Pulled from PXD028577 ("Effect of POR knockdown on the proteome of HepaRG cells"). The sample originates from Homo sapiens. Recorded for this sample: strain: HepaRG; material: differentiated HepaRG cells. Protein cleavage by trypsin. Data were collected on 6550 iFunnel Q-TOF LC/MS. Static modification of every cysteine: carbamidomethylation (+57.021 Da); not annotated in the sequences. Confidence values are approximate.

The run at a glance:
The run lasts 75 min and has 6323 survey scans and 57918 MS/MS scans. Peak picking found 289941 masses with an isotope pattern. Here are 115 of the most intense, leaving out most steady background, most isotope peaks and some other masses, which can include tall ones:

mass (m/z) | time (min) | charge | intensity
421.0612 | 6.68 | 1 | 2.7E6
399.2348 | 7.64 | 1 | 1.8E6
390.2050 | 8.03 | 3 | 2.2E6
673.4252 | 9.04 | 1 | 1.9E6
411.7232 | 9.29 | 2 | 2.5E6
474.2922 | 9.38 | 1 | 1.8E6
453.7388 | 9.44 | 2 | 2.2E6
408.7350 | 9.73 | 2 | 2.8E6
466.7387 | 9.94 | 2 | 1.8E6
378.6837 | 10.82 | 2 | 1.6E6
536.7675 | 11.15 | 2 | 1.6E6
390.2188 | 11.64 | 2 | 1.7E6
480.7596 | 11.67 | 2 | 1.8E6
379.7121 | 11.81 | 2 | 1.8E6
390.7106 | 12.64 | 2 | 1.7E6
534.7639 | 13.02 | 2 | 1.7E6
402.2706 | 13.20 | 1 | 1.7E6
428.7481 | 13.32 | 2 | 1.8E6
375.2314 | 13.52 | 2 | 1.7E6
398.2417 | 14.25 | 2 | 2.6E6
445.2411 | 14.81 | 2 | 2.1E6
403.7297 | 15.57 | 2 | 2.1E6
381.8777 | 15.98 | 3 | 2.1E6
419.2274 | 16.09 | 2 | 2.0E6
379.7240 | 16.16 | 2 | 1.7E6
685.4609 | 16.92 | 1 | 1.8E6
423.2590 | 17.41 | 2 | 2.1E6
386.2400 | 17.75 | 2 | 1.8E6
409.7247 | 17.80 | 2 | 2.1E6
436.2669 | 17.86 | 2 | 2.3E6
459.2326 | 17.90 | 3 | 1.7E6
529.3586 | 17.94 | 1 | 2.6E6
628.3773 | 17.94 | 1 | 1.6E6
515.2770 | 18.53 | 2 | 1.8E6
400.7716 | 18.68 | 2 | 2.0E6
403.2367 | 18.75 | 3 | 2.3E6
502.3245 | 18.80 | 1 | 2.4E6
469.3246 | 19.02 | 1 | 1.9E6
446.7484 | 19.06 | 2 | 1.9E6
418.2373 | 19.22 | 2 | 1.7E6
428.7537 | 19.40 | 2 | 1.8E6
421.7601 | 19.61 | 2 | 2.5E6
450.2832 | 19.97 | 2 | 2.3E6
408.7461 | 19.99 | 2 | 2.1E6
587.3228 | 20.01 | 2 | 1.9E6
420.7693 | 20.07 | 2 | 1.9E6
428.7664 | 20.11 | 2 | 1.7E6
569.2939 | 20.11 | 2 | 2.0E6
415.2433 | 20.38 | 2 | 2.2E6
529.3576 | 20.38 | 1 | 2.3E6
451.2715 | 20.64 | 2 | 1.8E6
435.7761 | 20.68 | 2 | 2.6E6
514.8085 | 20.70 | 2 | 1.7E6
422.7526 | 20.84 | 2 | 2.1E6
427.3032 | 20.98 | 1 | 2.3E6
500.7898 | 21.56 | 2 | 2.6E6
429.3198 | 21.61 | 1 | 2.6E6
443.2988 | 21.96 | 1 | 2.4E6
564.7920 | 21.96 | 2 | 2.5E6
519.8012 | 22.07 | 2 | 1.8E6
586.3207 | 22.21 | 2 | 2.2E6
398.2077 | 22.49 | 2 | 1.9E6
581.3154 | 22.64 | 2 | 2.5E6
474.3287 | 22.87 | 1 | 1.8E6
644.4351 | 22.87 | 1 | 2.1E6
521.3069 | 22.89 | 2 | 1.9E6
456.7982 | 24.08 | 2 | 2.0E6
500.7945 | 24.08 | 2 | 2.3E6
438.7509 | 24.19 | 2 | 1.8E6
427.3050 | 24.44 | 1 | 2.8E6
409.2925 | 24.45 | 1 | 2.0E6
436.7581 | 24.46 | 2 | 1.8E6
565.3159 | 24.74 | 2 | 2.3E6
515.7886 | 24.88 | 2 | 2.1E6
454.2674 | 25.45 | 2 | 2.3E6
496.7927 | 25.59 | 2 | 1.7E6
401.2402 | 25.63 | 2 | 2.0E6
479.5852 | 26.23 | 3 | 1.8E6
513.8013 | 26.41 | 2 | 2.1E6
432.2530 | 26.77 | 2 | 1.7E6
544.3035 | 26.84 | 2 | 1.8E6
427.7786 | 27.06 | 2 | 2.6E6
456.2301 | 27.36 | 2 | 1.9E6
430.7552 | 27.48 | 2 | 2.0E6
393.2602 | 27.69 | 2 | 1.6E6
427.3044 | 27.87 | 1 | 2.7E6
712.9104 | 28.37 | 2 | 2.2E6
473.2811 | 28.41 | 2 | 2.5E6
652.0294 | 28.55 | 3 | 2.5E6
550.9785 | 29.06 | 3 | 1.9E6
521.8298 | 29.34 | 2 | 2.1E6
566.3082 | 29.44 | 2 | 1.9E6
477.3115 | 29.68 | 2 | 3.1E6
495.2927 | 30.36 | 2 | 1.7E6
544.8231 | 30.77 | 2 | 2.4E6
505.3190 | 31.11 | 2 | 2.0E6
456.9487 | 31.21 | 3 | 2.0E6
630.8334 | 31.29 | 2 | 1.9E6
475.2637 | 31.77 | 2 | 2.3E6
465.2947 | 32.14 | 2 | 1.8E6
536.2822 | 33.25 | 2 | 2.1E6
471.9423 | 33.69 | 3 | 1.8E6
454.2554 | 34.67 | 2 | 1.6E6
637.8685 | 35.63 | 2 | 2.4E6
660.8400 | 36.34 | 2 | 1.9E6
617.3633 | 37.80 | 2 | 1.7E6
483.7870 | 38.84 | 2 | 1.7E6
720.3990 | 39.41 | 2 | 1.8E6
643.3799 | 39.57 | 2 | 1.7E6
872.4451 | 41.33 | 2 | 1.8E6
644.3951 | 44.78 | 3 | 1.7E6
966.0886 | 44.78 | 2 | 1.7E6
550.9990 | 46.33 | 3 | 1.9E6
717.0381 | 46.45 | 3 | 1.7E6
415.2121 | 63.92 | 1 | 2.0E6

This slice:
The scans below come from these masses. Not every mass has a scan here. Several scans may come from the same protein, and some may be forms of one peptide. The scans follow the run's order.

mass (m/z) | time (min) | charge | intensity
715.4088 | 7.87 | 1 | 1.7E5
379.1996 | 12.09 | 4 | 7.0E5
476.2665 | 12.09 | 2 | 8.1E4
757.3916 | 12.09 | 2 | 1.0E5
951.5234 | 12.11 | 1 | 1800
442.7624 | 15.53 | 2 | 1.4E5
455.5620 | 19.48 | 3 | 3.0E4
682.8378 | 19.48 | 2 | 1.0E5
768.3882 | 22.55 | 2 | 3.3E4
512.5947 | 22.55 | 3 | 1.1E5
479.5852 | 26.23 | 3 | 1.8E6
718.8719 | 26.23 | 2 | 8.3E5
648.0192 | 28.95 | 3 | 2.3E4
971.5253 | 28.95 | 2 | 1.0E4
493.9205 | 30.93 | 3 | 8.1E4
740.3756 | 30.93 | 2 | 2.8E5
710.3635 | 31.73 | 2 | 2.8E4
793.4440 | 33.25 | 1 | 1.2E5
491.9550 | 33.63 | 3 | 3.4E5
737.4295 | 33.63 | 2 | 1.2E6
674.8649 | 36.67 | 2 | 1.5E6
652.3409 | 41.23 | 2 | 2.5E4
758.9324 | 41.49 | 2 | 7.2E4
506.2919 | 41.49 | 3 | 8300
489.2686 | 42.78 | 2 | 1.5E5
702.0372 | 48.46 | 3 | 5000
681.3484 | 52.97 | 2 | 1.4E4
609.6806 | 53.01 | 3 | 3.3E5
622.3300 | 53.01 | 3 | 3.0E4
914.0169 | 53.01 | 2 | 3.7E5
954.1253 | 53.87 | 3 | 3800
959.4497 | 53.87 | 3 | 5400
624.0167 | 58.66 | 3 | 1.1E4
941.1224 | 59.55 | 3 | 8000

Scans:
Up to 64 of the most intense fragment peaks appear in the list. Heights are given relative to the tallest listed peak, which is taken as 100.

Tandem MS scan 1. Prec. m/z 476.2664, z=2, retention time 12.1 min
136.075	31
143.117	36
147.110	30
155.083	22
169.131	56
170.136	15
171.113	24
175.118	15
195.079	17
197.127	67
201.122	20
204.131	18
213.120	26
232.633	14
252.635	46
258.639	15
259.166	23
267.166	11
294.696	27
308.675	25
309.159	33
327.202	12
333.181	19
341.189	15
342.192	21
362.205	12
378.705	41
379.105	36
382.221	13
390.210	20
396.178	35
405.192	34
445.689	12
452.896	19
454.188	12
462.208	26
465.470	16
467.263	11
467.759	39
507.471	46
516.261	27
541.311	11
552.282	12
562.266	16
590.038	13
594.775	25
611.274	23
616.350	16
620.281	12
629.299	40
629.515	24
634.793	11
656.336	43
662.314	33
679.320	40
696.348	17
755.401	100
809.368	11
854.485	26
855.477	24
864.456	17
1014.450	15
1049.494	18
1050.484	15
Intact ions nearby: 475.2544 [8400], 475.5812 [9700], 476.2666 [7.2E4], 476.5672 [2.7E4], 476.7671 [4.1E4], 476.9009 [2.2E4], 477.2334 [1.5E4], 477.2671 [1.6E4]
Matched peaks: 147.110 [y1]; 169.131 [a2]; 170.136 [a2 isotope]; 197.127 [b2]; 204.131 [y2]; 341.189 [y3]; 467.263 [prec-H2O++]; 467.759 [prec-NH3++]; 541.311 [y5]; 656.336 [y6]; 755.401 [y7]; 854.485 [y8]
Top candidate: PVVDTVHGK, confident, 99%
Source protein: Liver carboxylesterase 1 (CES1, P23141)

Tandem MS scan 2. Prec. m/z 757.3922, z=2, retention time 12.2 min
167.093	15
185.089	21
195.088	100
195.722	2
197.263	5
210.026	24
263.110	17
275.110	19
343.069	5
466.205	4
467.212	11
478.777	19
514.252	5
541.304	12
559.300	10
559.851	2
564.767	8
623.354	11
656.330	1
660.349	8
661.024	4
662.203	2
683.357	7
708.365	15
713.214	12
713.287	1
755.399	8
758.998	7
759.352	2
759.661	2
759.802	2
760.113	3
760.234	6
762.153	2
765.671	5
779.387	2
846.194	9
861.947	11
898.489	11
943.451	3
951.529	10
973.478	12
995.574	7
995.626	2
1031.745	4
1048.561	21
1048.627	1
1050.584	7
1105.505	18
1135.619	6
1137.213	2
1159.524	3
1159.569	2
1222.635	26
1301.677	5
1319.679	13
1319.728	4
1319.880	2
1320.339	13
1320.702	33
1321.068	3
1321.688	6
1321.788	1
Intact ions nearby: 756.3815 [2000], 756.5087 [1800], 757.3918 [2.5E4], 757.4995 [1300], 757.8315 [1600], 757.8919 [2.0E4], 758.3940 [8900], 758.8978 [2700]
Against scan 1, this peptide measures about 562.25 Da heavier. The two peak together, so the shorter may have broken off the longer in the ion source. The peaks in common include scan 1's y5, y6 and y7.
Matched peaks: 167.093 [a2]; 185.089 [internal PS]; 195.088 [b2]; 466.205 [b5]; 541.304 [y5]; 559.300 [y11-H2O++]; 656.330 [y6]; 660.349 [y13++]; 755.399 [y7]; 951.529 [y9]; 973.478 [b10]; 1048.561 [y10]; 1135.619 [y11]; 1222.635 [y12]; 1301.677 [y13-H2O]; 1319.679 [y13]
Top candidate: GHPSSPPVVDTVHGK, confident, 99%
Source protein: Liver carboxylesterase 1 (CES1, P23141)

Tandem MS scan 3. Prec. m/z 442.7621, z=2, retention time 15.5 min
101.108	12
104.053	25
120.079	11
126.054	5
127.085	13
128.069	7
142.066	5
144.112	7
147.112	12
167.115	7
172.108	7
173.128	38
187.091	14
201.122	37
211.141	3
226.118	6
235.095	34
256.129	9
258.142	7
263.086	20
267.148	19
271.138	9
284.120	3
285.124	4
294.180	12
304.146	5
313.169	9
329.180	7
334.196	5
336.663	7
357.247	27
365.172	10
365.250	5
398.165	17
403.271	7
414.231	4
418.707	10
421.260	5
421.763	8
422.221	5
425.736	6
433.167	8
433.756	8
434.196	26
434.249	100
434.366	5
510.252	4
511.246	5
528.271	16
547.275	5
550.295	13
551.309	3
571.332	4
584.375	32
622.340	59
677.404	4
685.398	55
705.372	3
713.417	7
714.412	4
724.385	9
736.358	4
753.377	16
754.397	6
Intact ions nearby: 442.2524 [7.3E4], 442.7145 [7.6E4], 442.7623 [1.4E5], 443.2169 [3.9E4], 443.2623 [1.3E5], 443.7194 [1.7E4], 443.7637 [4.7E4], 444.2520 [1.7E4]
Matched peaks: 101.108 [imm K]; 144.112 [a1]; 147.112 [y1]; 172.108 [b1]; 256.129 [b4-NH3++]; 284.120 [b2-NH3]; 313.169 [b5++]; 357.247 [y3]; 398.165 [b3-NH3]; 433.756 [prec-H2O++]; 434.249 [prec-NH3++]; 511.246 [b4-NH3]; 528.271 [b4]; 584.375 [y5]; 713.417 [y6]
Top candidate: (+43.01)-KENIPLK, possible, 60% or K(+43.01)ENIPLK, unlikely, 30%
Source protein: Liver carboxylesterase 1 (CES1, P23141) (or a close relative)

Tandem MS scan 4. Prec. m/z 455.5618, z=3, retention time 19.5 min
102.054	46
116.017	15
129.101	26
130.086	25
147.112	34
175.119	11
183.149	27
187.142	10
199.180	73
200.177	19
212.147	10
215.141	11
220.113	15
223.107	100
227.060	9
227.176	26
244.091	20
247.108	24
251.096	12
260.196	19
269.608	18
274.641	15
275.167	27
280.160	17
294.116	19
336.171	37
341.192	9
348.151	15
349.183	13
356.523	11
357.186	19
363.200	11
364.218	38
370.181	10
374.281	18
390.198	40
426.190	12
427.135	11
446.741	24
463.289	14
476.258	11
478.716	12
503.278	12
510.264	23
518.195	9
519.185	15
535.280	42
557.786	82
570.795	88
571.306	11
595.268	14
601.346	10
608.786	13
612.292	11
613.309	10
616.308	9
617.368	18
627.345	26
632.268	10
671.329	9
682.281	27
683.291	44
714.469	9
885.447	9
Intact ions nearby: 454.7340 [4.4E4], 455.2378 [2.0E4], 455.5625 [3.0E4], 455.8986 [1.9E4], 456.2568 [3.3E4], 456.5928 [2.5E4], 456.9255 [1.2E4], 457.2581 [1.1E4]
Matched peaks: 102.054 [imm E]; 129.101 [y1-H2O]; 130.086 [y1-NH3]; 147.112 [y1]; 223.107 [a2]; 251.096 [b2]; 275.167 [y2]; 336.171 [y6-NH3++]; 348.151 [b3]; 390.198 [y3]; 503.278 [y4]; 557.786 [y10++]; 612.292 [internal PLSEGQ]; 671.329 [y6-NH3]
Top candidate: SYPLSEGQLDQK, confident, 99%
Source protein: Liver carboxylesterase 1 (CES1, P23141)

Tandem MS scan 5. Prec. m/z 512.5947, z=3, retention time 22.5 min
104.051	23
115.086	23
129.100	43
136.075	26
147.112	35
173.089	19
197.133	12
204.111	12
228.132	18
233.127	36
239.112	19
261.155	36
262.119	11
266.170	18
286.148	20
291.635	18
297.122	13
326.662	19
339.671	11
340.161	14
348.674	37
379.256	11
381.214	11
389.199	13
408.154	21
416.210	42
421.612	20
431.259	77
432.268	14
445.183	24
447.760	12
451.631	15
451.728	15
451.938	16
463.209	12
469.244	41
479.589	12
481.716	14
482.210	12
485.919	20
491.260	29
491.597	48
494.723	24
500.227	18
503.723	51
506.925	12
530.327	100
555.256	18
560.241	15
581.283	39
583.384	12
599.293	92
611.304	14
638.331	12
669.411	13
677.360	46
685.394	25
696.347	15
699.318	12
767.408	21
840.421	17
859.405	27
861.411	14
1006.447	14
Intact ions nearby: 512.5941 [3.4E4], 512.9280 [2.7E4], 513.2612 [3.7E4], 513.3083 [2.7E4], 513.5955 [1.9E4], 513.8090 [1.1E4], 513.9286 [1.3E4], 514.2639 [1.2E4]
Matched peaks: 104.051 [imm M]; 129.100 [y1-H2O]; 136.075 [imm Y]; 147.112 [y1]; 228.132 [internal IN]; 239.112 [internal HT]; 261.155 [y2]; 262.119 [b2]; 291.635 [b5-NH3++]; 339.671 [b6-H2O++]; 340.161 [b6-NH3++]; 348.674 [b6++]; 408.154 [internal PYM(+15.99)]; 431.259 [y4]; 469.244 [y8++]; 482.210 [b4-H2O]; 491.260 [prec-CH4SO+++]; 491.597 [prec-CH4SO+++ isotope]; 494.723 [b8-H2O++]; 500.227 [b4]; 503.723 [b8++]; 506.925 [prec-NH3+++]; 530.327 [y5]; 581.283 [b5-H2O]; 599.293 [b5]; 677.360 [y6]; 696.347 [b6]; 840.421 [y7]; 859.405 [b7]; 1006.447 [b8]
Top candidate: NFHTVPYM(+15.99)VGINK, confident, 99%
Source protein: Liver carboxylesterase 1 (CES1, P23141)

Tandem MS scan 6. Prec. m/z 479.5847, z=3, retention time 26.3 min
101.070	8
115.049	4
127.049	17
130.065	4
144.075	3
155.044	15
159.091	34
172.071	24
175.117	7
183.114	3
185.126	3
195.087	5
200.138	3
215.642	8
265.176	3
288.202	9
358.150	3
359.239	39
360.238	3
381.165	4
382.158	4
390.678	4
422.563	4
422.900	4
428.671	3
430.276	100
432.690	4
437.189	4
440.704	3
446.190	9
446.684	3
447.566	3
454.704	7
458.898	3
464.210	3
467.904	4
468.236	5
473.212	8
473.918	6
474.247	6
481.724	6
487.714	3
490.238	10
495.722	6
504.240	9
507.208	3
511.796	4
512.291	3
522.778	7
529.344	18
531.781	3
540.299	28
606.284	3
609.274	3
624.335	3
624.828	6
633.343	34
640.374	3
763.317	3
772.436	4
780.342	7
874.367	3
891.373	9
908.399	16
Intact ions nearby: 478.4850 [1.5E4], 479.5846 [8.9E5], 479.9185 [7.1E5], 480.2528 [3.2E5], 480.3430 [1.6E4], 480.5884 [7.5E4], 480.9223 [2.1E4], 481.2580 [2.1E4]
Matched peaks: 101.070 [imm Q]; 144.075 [a2]; 155.044 [b2-NH3]; 159.091 [imm W]; 172.071 [b2]; 175.117 [y1]; 195.087 [internal GH]; 215.642 [y4++]; 265.176 [y5++]; 288.202 [y2]; 358.150 [b3]; 359.239 [y3]; 381.165 [internal WGH]; 382.158 [b7-NH3++]; 390.678 [b7++]; 422.563 [y11+++]; 422.900 [y11+++ isotope]; 430.276 [y4]; 446.190 [b8-NH3++]; 454.704 [b8++]; 495.722 [b9-NH3++]; 504.240 [b9++]; 511.796 [y9++]; 529.344 [y5]; 531.781 [y10-NH3++]; 540.299 [y10++]; 624.335 [y11-H2O++]; 624.828 [y11-NH3++]; 633.343 [y11++]; 640.374 [y6-NH3]; 763.317 [b7-NH3]; 772.436 [y7]; 780.342 [b7]; 891.373 [b8-NH3]; 908.399 [b8]
Top candidate: GNWGHLDQVAALR, confident, 99%
Source protein: Liver carboxylesterase 1 (CES1, P23141)

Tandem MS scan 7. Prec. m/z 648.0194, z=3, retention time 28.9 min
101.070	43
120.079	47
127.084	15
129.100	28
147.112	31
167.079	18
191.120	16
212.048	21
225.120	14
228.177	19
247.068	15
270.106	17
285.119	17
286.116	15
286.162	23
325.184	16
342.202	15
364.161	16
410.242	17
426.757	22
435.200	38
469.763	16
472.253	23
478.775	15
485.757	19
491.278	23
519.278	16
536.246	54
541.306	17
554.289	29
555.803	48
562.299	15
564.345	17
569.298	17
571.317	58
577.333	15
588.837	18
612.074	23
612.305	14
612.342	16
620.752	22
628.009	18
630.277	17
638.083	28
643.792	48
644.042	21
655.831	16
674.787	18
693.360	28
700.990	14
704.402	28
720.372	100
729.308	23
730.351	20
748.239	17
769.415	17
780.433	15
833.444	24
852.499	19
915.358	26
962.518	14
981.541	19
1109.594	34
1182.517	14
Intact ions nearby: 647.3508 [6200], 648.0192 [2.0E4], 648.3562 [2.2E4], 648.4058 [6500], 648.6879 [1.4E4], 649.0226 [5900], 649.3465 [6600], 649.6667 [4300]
Matched peaks: 101.070 [imm Q]; 129.100 [y1-H2O]; 147.112 [y1]; 286.162 [b5++]; 364.161 [y3]; 426.757 [b8++]; 435.200 [y4]; 472.253 [y9-H2O++]; 491.278 [b9++]; 536.246 [y5]; 554.289 [b5-NH3]; 571.317 [b5]; 720.372 [y7]; 833.444 [y8]; 852.499 [b8]; 981.541 [b9]; 1109.594 [b10]
Top candidate: KGDVK(+43.01)PLAEQIAITAGCK, probable, 85%
Source protein: Liver carboxylesterase 1 (CES1, P23141)

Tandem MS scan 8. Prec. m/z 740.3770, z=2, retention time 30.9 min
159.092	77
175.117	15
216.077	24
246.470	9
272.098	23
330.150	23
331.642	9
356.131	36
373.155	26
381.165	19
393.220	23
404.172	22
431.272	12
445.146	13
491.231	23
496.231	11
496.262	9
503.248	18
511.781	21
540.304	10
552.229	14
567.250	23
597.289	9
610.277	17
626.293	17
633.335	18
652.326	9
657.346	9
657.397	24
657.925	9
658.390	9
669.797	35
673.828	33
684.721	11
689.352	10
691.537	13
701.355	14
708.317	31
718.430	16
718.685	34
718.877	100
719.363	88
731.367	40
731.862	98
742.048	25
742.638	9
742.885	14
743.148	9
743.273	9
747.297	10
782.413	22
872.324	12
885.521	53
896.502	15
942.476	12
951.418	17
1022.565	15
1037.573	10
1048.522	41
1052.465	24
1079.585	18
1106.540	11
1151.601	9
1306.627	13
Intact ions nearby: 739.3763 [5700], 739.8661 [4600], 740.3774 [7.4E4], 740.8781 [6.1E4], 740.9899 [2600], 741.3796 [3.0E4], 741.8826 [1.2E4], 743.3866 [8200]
Relative to scan 6, this peptide measures about 43.01 Da heavier. Shared peaks include scan 6's y1, y10++ and y11++.
Matched peaks: 159.092 [imm W]; 175.117 [y1]; 373.155 [a3]; 381.165 [internal WGH]; 511.781 [y9++]; 540.304 [y10++]; 633.335 [y11++]; 657.397 [y6]; 708.317 [b6]; 731.367 [prec-H2O++]; 731.862 [prec-NH3++]; 885.521 [y8]; 1022.565 [y9]; 1079.585 [y10]
Top candidate: (+43.01)-GNWGHLDQVAALR, likely, 75%
Source protein: Liver carboxylesterase 1 (CES1, P23141), if the peptide is right

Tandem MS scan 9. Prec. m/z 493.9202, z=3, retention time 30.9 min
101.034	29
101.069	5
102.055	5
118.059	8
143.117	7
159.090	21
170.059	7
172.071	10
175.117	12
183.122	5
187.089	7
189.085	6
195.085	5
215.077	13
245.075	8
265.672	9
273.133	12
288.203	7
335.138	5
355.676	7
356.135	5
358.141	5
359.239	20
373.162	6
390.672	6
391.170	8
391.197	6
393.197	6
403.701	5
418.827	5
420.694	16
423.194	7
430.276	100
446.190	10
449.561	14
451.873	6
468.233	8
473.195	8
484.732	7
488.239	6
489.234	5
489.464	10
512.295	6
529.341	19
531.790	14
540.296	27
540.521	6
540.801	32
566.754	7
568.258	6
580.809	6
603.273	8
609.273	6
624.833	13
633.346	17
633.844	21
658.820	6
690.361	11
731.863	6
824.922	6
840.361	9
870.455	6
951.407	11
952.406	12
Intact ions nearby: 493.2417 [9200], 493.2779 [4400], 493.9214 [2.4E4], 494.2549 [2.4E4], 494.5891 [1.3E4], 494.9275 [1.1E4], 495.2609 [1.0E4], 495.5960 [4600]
Compared with scan 6, this peptide measures about 43.01 Da heavier. Recurring here: that scan's y1, y2, y3, y4, y5, y10++ and y11++. Shifted by that mass: scan 6's b2 to 215.077, b8 to 951.407.
Matched peaks: 101.034 [b1]; 101.069 [imm Q]; 159.090 [imm W]; 175.117 [y1]; 195.085 [internal GH]; 215.077 [b2]; 288.203 [y2]; 359.239 [y3]; 373.162 [a3]; 423.194 [internal GHLD]; 430.276 [y4]; 488.239 [prec-NH3+++]; 529.341 [y5]; 531.790 [y10-NH3++]; 540.296 [y10++]; 540.801 [y10++ isotope]; 624.833 [y11-NH3++]; 633.346 [y11++]; 633.844 [y11++ isotope]; 690.361 [y12++]; 951.407 [b8]; 952.406 [b8 isotope]
Top candidate: (+43.01)-GNWGHLDQVAALR, probable, 85%
Source protein: Liver carboxylesterase 1 (CES1, P23141)

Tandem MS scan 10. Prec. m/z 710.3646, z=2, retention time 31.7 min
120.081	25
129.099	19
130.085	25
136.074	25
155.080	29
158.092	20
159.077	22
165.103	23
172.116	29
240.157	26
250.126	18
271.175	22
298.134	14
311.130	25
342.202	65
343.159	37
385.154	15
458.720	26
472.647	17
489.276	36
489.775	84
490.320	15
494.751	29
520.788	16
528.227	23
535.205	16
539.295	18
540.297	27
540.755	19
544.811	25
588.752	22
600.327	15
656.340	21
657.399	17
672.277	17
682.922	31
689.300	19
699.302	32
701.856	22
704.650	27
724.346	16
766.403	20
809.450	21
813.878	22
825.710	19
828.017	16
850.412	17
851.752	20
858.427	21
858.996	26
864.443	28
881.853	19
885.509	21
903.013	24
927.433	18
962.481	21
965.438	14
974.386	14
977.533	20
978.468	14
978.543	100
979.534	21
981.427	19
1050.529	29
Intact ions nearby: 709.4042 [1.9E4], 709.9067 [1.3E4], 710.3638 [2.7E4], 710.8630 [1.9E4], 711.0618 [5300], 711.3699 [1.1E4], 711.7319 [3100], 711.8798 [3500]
Matched peaks: none
Top candidate: not identified

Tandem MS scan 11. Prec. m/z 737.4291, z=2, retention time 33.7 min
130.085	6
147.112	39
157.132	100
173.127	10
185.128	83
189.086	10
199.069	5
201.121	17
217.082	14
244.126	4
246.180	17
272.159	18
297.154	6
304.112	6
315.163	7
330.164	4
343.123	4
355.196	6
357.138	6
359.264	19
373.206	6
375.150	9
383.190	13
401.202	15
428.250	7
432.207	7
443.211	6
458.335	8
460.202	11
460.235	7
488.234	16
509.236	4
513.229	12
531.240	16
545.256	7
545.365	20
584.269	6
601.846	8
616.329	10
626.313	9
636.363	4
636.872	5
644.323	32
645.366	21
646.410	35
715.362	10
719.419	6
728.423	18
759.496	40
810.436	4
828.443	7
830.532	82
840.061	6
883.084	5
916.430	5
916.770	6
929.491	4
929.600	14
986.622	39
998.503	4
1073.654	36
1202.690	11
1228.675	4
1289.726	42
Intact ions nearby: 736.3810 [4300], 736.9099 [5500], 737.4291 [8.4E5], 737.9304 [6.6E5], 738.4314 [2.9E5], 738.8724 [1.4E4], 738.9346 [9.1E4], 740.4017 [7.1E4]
Matched peaks: 130.085 [y1-NH3]; 147.112 [y1]; 157.132 [a2]; 173.127 [internal IS-CO]; 185.128 [b2]; 189.086 [internal TS]; 199.069 [internal SE-H2O]; 201.121 [internal IS]; 217.082 [internal SE]; 244.126 [internal SGV]; 246.180 [y2]; 272.159 [b3]; 304.112 [internal SES]; 315.163 [internal SGVA]; 330.164 [internal ISE]; 359.264 [y3]; 373.206 [a4]; 383.190 [b4-H2O]; 401.202 [b4]; 458.335 [y4]; 488.234 [b5]; 545.256 [b6]; 545.365 [y5]; 601.846 [y12++]; 616.329 [a7]; 626.313 [b7-H2O]; 636.363 [y13-H2O++]; 644.323 [b7]; 645.366 [y13++]; 646.410 [y6]; 715.362 [b8]; 728.423 [prec-H2O++]; 759.496 [y7]; 810.436 [b9-H2O]; 828.443 [b9]; 830.532 [y8]; 929.491 [b10]; 929.600 [y9]; 986.622 [y10]; 1073.654 [y11]; 1202.690 [y12]; 1228.675 [b13]; 1289.726 [y13]
Top candidate: AISESGVALTSVLVK, confident, 99%
Source protein: Liver carboxylesterase 1 (CES1, P23141) (or a close relative)

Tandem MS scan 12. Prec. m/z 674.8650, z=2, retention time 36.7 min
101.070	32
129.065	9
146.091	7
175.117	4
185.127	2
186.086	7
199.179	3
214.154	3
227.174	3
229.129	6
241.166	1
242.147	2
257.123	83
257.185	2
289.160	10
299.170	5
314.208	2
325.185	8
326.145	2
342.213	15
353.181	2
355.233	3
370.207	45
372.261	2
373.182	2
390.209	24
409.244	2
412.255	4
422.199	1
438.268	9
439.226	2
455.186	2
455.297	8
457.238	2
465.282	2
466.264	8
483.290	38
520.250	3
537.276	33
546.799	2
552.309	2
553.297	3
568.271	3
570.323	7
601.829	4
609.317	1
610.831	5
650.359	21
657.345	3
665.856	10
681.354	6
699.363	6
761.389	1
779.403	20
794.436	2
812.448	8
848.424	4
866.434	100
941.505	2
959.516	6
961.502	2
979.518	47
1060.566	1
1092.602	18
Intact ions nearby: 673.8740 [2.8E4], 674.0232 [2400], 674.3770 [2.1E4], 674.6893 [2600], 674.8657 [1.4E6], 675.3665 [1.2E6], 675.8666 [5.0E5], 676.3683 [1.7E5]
Matched peaks: 101.070 [a2]; 129.065 [b2]; 175.117 [y1]; 186.086 [internal GQ]; 199.179 [internal LL-CO]; 214.154 [internal QL-CO]; 227.174 [internal LL]; 229.129 [a3]; 242.147 [internal QL]; 257.123 [b3]; 289.160 [y2]; 299.170 [internal GQL]; 314.208 [internal LLS]; 342.213 [a4]; 353.181 [b4-NH3]; 355.233 [internal QLL]; 370.207 [b4]; 373.182 [y3-NH3]; 390.209 [y3]; 412.255 [internal GQLL]; 455.297 [a5]; 465.282 [b5-H2O]; 466.264 [b5-NH3]; 483.290 [b5]; 520.250 [y4-NH3]; 537.276 [y4]; 546.799 [y9++]; 552.309 [b6-H2O]; 553.297 [b6-NH3]; 570.323 [b6]; 601.829 [y10-H2O++]; 610.831 [y10++]; 650.359 [y5]; 665.856 [prec-H2O++]; 681.354 [b7-H2O]; 699.363 [b7]; 761.389 [y6-H2O]; 779.403 [y6]; 794.436 [b8-H2O]; 812.448 [b8]; 848.424 [y7-H2O]; 866.434 [y7]; 941.505 [b9-H2O]; 959.516 [b9]; 961.502 [y8-H2O]; 979.518 [y8]; 1060.566 [b10]; 1092.602 [y9]
Top candidate: AGQLLSELFTNR, likely, 70% or AGQLISELFTNR, unlikely, 30%
Source protein: Liver carboxylesterase 1 (CES1, P23141) (or a close relative)

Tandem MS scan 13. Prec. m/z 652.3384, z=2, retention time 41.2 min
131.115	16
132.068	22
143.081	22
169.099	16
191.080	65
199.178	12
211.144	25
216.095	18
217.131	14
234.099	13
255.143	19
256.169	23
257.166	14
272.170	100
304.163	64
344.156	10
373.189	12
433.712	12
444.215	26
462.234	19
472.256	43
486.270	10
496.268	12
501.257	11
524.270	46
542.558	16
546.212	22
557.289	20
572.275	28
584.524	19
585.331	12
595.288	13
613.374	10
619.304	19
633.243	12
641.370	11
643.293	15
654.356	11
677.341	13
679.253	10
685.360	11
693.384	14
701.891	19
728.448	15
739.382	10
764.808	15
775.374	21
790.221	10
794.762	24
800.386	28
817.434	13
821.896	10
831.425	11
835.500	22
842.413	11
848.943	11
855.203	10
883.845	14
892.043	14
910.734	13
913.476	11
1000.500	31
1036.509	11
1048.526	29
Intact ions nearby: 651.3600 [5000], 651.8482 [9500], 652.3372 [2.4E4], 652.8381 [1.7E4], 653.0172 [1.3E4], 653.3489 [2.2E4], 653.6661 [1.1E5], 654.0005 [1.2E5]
Matched peaks: 191.080 [b1]; 255.143 [y2-NH3]; 272.170 [y2]; 304.163 [b2]; 373.189 [b3-H2O]; 444.215 [y4]; 486.270 [b4-H2O]; 557.289 [y10++]; 572.275 [y5]; 619.304 [b5]; 685.360 [y6]; 800.386 [y7]; 913.476 [y8]; 1000.500 [y9]
Top candidate: (+43.01)-FLSLDLQGDPR, probable, 90%
Source protein: Liver carboxylesterase 1 (CES1, P23141)

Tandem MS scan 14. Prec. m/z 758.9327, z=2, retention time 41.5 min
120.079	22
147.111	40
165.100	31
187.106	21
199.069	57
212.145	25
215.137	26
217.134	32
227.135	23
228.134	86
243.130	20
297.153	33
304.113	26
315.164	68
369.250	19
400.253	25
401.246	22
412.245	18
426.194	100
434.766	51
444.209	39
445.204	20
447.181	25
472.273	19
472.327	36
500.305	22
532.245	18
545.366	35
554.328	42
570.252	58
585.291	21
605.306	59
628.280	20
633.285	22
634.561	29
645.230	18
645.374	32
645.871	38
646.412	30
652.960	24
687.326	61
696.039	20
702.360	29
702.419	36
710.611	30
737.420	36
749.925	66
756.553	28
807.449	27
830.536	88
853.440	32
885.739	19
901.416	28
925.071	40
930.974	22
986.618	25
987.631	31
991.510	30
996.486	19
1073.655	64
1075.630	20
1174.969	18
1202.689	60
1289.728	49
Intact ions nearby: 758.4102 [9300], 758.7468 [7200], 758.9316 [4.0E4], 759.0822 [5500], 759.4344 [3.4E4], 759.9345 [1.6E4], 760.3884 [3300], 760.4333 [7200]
Relative to scan 11, the neutral mass is about 43.01 Da heavier. The peaks in common include scan 11's y5, y6, y8, y10, y11, y12, y13 and y13++. Shifted by that mass: scan 11's b2 to 228.134, b3 to 315.164, b4 to 444.209, b7 to 687.326.
Matched peaks: 147.111 [y1]; 187.106 [internal SV]; 215.137 [internal LT]; 228.134 [b2]; 297.153 [b3-H2O]; 304.113 [internal SES]; 315.164 [b3]; 426.194 [b4-H2O]; 444.209 [b4]; 545.366 [y5]; 570.252 [b6-H2O]; 645.374 [y13++]; 645.871 [y13++ isotope]; 646.412 [y6]; 687.326 [b7]; 749.925 [prec-H2O++]; 830.536 [y8]; 853.440 [b9-H2O]; 986.618 [y10]; 1073.655 [y11]; 1202.689 [y12]; 1289.728 [y13]
Top candidate: (+43.01)-AISESGVALTSVLVK, probable, 90%
Source protein: Liver carboxylesterase 1 (CES1, P23141) (or a close relative)

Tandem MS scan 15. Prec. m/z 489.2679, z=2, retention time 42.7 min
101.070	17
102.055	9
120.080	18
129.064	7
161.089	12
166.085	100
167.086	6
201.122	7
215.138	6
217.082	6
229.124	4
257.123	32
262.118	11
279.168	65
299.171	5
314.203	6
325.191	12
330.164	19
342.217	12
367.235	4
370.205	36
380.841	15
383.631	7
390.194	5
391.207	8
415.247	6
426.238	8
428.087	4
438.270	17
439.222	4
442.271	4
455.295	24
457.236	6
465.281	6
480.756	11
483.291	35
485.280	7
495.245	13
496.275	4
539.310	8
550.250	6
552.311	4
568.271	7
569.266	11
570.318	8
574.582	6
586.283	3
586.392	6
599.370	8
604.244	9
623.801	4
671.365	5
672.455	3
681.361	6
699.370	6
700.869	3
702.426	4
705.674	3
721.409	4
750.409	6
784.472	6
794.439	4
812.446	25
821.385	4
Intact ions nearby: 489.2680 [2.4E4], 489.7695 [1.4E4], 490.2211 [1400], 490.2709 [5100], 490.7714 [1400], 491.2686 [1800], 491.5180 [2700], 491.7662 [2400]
Matched peaks: 101.070 [a2]; 102.055 [imm E]; 120.080 [imm F]; 129.064 [b2]; 166.085 [y1]; 167.086 [y1 isotope]; 201.122 [internal LS]; 217.082 [internal SE]; 229.124 [a3]; 257.123 [b3]; 279.168 [y2]; 299.171 [internal GQL]; 314.203 [internal LLS]; 330.164 [internal LSE]; 370.205 [b4]; 390.194 [y3-H2O]; 455.295 [a5]; 465.281 [b5-H2O]; 480.756 [prec-NH3++]; 483.291 [b5]; 495.245 [y4]; 552.311 [b6-H2O]; 570.318 [b6]; 671.365 [a7]; 681.361 [b7-H2O]; 699.370 [b7]; 721.409 [y6]; 794.439 [b8-H2O]; 812.446 [b8]
Top candidate: AGQLLSELF, possible, 50% or AGQLISELF, possible, 50%
Source protein: Liver carboxylesterase 1 (CES1, P23141) (or a close relative)

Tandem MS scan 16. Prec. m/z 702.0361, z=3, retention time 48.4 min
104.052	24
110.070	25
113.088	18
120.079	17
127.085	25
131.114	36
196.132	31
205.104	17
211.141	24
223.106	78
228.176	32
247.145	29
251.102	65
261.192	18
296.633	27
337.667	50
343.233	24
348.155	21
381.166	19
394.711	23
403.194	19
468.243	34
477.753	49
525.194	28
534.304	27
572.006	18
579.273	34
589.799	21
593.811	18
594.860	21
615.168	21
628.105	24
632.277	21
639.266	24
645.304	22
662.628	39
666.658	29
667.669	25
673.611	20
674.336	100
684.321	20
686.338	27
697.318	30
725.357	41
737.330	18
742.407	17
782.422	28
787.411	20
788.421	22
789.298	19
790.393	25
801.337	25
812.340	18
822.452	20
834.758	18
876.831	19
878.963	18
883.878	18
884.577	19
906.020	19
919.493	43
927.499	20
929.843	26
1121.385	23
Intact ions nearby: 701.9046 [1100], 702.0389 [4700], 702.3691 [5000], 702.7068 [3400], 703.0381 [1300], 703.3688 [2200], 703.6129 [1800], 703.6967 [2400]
Matched peaks: none
Top candidate: none found

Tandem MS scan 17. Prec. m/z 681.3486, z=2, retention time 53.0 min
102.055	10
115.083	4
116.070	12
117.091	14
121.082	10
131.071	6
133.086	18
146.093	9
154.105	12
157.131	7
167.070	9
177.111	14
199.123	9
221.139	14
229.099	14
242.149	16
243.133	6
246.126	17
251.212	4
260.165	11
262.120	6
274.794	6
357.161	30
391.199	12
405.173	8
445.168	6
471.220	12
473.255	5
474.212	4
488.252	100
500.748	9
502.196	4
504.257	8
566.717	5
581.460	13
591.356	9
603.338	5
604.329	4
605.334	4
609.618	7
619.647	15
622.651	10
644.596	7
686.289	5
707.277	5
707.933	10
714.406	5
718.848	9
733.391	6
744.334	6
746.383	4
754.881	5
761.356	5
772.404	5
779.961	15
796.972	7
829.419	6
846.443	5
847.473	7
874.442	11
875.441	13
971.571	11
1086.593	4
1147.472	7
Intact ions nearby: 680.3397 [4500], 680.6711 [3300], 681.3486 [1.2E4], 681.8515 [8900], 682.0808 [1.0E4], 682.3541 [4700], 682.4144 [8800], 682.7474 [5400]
Matched peaks: 102.055 [imm E]; 242.149 [y2-H2O]; 243.133 [y2-NH3]; 391.199 [y3]; 405.173 [b3]; 445.168 [b4-NH3]; 471.220 [y4-NH3]; 488.252 [y4]; 504.257 [internal FGWL]; 744.334 [b6-NH3]; 761.356 [b6]; 846.443 [a7]; 874.442 [b7]
Top candidate: QEFGWLIPMQL, confident, 99%
Source protein: Liver carboxylesterase 1 (CES1, P23141)

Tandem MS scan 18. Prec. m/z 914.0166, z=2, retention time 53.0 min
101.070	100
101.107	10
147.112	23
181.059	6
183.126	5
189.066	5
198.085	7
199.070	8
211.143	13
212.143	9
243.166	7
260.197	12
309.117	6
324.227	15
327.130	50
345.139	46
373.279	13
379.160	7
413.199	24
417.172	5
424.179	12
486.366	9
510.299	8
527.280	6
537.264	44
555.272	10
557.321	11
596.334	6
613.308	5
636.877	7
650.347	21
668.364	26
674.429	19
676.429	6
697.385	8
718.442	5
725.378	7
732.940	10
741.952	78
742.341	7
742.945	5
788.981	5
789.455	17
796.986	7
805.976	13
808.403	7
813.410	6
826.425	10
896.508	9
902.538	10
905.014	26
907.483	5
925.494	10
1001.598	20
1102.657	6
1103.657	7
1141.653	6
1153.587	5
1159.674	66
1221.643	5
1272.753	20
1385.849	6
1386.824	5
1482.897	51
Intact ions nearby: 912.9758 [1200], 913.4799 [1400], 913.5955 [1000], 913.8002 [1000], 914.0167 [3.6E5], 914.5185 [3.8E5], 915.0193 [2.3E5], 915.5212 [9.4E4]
Matched peaks: 101.070 [imm Q]; 101.107 [imm K]; 147.112 [y1]; 199.070 [b2-H2O]; 211.143 [internal PL]; 243.166 [y2-NH3]; 260.197 [y2]; 324.227 [internal PLL]; 327.130 [b3-H2O]; 345.139 [b3]; 373.279 [y3]; 424.179 [b4-H2O]; 486.366 [y4]; 527.280 [a5]; 537.264 [b5-H2O]; 555.272 [b5]; 636.877 [y12++]; 650.347 [b6-H2O]; 668.364 [b6]; 674.429 [y6]; 697.385 [a7]; 725.378 [b7]; 732.940 [y14-H2O++]; 741.952 [y14++]; 789.455 [y7]; 796.986 [y15-H2O++]; 805.976 [y15++]; 826.425 [b8]; 902.538 [y8]; 905.014 [prec-H2O++]; 907.483 [b9-H2O]; 925.494 [b9]; 1001.598 [y9]; 1102.657 [y10]; 1103.657 [y10 isotope]; 1141.653 [y11-H2O]; 1153.587 [b11]; 1159.674 [y11]; 1272.753 [y12]; 1385.849 [y13]; 1482.897 [y14]
Top candidate: ESQPLLGTVIDGMLLLK, confident, 99%
Source protein: Liver carboxylesterase 1 (CES1, P23141)

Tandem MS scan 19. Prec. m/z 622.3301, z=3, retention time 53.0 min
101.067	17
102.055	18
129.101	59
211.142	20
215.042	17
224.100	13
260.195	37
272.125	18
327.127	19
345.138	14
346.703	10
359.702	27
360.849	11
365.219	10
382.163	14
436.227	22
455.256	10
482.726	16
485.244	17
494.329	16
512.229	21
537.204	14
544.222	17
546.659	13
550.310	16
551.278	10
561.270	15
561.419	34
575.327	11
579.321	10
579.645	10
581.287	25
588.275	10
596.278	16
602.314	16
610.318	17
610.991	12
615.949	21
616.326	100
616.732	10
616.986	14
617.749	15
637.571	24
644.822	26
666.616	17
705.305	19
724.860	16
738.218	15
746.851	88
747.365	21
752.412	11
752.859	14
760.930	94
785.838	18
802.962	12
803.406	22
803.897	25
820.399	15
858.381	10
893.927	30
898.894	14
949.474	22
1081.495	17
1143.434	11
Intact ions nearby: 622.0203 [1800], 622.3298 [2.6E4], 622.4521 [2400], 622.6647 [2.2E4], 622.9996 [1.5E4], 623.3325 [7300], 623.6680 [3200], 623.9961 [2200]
Matched peaks: none
Top candidate: unknown

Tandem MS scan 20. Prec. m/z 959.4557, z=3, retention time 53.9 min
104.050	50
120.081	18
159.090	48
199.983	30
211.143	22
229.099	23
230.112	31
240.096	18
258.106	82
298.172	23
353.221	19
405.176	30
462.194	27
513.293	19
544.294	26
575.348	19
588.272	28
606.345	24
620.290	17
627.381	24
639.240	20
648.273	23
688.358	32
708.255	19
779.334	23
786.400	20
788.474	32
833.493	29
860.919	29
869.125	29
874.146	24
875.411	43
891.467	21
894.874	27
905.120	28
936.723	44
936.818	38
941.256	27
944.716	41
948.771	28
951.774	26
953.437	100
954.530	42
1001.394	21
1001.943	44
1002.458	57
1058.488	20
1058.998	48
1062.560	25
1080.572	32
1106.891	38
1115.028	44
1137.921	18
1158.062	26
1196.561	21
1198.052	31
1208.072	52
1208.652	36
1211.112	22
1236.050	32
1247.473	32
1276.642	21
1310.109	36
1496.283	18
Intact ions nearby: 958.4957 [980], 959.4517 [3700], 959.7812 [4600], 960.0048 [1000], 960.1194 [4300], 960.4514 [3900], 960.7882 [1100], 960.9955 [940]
Matched peaks: none
Top candidate: unknown

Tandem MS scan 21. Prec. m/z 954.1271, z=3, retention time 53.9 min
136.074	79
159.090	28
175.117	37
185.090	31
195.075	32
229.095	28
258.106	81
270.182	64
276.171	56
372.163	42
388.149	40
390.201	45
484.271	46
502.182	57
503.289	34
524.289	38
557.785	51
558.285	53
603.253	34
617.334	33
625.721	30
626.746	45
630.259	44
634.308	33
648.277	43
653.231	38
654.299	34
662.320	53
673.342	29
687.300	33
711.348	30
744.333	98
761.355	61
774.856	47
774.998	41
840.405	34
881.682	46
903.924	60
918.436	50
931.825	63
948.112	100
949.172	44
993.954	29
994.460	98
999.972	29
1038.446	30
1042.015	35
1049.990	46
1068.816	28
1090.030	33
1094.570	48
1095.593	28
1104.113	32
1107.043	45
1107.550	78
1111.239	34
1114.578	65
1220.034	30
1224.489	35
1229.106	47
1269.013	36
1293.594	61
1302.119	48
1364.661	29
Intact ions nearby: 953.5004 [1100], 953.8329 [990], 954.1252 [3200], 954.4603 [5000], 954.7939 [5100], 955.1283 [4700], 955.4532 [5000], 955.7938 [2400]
Matched peaks: none
Top candidate: none found

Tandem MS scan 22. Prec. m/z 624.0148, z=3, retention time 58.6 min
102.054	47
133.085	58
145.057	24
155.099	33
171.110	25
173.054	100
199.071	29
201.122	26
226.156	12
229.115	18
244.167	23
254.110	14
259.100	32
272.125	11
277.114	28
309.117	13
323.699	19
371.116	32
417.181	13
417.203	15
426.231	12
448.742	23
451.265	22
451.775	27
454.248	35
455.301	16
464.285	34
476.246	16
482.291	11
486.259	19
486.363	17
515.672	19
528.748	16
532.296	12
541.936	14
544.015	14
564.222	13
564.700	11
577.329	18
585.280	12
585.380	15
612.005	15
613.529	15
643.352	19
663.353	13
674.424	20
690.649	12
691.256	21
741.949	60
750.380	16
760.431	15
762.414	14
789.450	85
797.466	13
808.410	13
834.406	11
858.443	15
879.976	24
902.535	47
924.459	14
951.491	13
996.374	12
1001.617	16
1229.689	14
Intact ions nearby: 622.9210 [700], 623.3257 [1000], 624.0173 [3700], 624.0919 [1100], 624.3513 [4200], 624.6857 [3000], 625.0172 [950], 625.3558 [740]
Matched peaks: 102.054 [imm E]; 173.054 [b1]; 371.116 [b3-NH3]; 417.181 [internal IDGM]; 426.231 [internal SQPL]; 451.775 [y8++]; 486.363 [y4]; 674.424 [y6]; 741.949 [y14++]; 750.380 [b7-H2O]; 789.450 [y7]; 797.466 [y15-NH3++]; 902.535 [y8]
Top candidate: (+43.01)-ESQPLLGTVIDGMLLLK, possible, 40%
Source protein: Liver carboxylesterase 1 (CES1, P23141), if the peptide is right

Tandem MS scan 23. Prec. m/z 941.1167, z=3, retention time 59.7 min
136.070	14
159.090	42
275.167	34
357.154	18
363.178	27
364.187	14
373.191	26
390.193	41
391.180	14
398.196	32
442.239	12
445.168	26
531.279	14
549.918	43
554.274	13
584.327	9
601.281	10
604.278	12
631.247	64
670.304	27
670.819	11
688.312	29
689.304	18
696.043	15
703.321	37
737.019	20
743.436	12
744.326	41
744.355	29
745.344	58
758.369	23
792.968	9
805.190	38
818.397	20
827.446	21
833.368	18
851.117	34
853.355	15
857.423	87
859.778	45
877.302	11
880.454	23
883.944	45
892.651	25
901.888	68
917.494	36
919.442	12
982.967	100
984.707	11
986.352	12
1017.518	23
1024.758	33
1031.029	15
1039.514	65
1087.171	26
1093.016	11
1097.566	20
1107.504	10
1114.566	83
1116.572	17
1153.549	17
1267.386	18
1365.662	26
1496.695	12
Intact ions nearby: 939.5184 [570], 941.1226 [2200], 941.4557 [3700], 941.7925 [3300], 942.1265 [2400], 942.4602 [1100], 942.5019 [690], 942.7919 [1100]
Matched peaks: 159.090 [imm W]; 275.167 [y2]; 357.154 [internal PMQ]; 390.193 [y3]; 445.168 [b4]; 601.281 [internal PMQLM]; 631.247 [b5]; 688.312 [internal PMQLMS]; 744.326 [b6]; 857.423 [b7]; 982.967 [y17++]; 1017.518 [y9]; 1039.514 [y18++]; 1114.566 [y10]
Top candidate: (-17.03)-QEFGWLIPMQLMSYPLSEGQLDQK, probable, 90%
Source protein: Liver carboxylesterase 1 (CES1, P23141)

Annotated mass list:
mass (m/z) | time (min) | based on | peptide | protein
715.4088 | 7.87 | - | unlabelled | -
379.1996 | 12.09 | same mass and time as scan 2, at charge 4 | GHPSSPPVVDTVHGK | CES1
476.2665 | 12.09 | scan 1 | PVVDTVHGK | CES1
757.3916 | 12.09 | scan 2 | GHPSSPPVVDTVHGK | CES1
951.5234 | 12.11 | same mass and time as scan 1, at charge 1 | PVVDTVHGK | CES1
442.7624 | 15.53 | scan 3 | (+43.01)-KENIPLK (site uncertain) | CES1 (or a close relative)
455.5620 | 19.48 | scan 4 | SYPLSEGQLDQK | CES1
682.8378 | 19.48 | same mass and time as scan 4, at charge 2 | SYPLSEGQLDQK | CES1
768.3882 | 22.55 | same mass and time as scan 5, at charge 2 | NFHTVPYM(+15.99)VGINK | CES1
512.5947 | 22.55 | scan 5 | NFHTVPYM(+15.99)VGINK | CES1
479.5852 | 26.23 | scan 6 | GNWGHLDQVAALR | CES1
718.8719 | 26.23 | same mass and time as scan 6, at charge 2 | GNWGHLDQVAALR | CES1
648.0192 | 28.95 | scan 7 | KGDVK(+43.01)PLAEQIAITAGCK | CES1
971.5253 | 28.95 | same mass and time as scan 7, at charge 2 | KGDVK(+43.01)PLAEQIAITAGCK | CES1
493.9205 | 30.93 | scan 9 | (+43.01)-GNWGHLDQVAALR | CES1
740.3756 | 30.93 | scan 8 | (+43.01)-GNWGHLDQVAALR (uncertain) | CES1, if the peptide is right
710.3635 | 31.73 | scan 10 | unlabelled | -
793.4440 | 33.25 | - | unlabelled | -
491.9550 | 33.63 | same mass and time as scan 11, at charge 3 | AISESGVALTSVLVK | CES1 (or a close relative)
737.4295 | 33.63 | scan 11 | AISESGVALTSVLVK | CES1 (or a close relative)
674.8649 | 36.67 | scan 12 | AGQLLSELFTNR (I or L uncertain) | CES1 (or a close relative)
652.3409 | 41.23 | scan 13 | (+43.01)-FLSLDLQGDPR | CES1
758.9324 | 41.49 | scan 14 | (+43.01)-AISESGVALTSVLVK | CES1 (or a close relative)
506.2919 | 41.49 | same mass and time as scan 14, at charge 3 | (+43.01)-AISESGVALTSVLVK | CES1 (or a close relative)
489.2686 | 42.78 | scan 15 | AGQLLSELF (I or L uncertain) | CES1 (or a close relative)
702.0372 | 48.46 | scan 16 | unlabelled | -
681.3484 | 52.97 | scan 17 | QEFGWLIPMQL | CES1
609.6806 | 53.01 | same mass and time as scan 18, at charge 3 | ESQPLLGTVIDGMLLLK | CES1
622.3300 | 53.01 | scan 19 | unlabelled | -
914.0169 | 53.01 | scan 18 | ESQPLLGTVIDGMLLLK | CES1
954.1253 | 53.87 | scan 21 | unlabelled | -
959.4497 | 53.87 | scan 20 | unlabelled | -
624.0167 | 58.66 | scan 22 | (+43.01)-ESQPLLGTVIDGMLLLK (only a guess) | CES1, if the peptide is right
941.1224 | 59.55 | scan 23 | (-17.03)-QEFGWLIPMQLMSYPLSEGQLDQK | CES1

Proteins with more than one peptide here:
- Scans 1, 2, 3, 4, 5, 6, 7, 9, 11, 12, 13, 14, 15, 17, 18 and 23: 14 peptides of Liver carboxylesterase 1 (CES1, P23141). These scans cover residues 18-32, 93-111, 187-199, 243-275, 303-330 and 340-376 of its 567 residues. 4 of the peptides could also come from a close relative. Scans 8 and 22 may belong here too.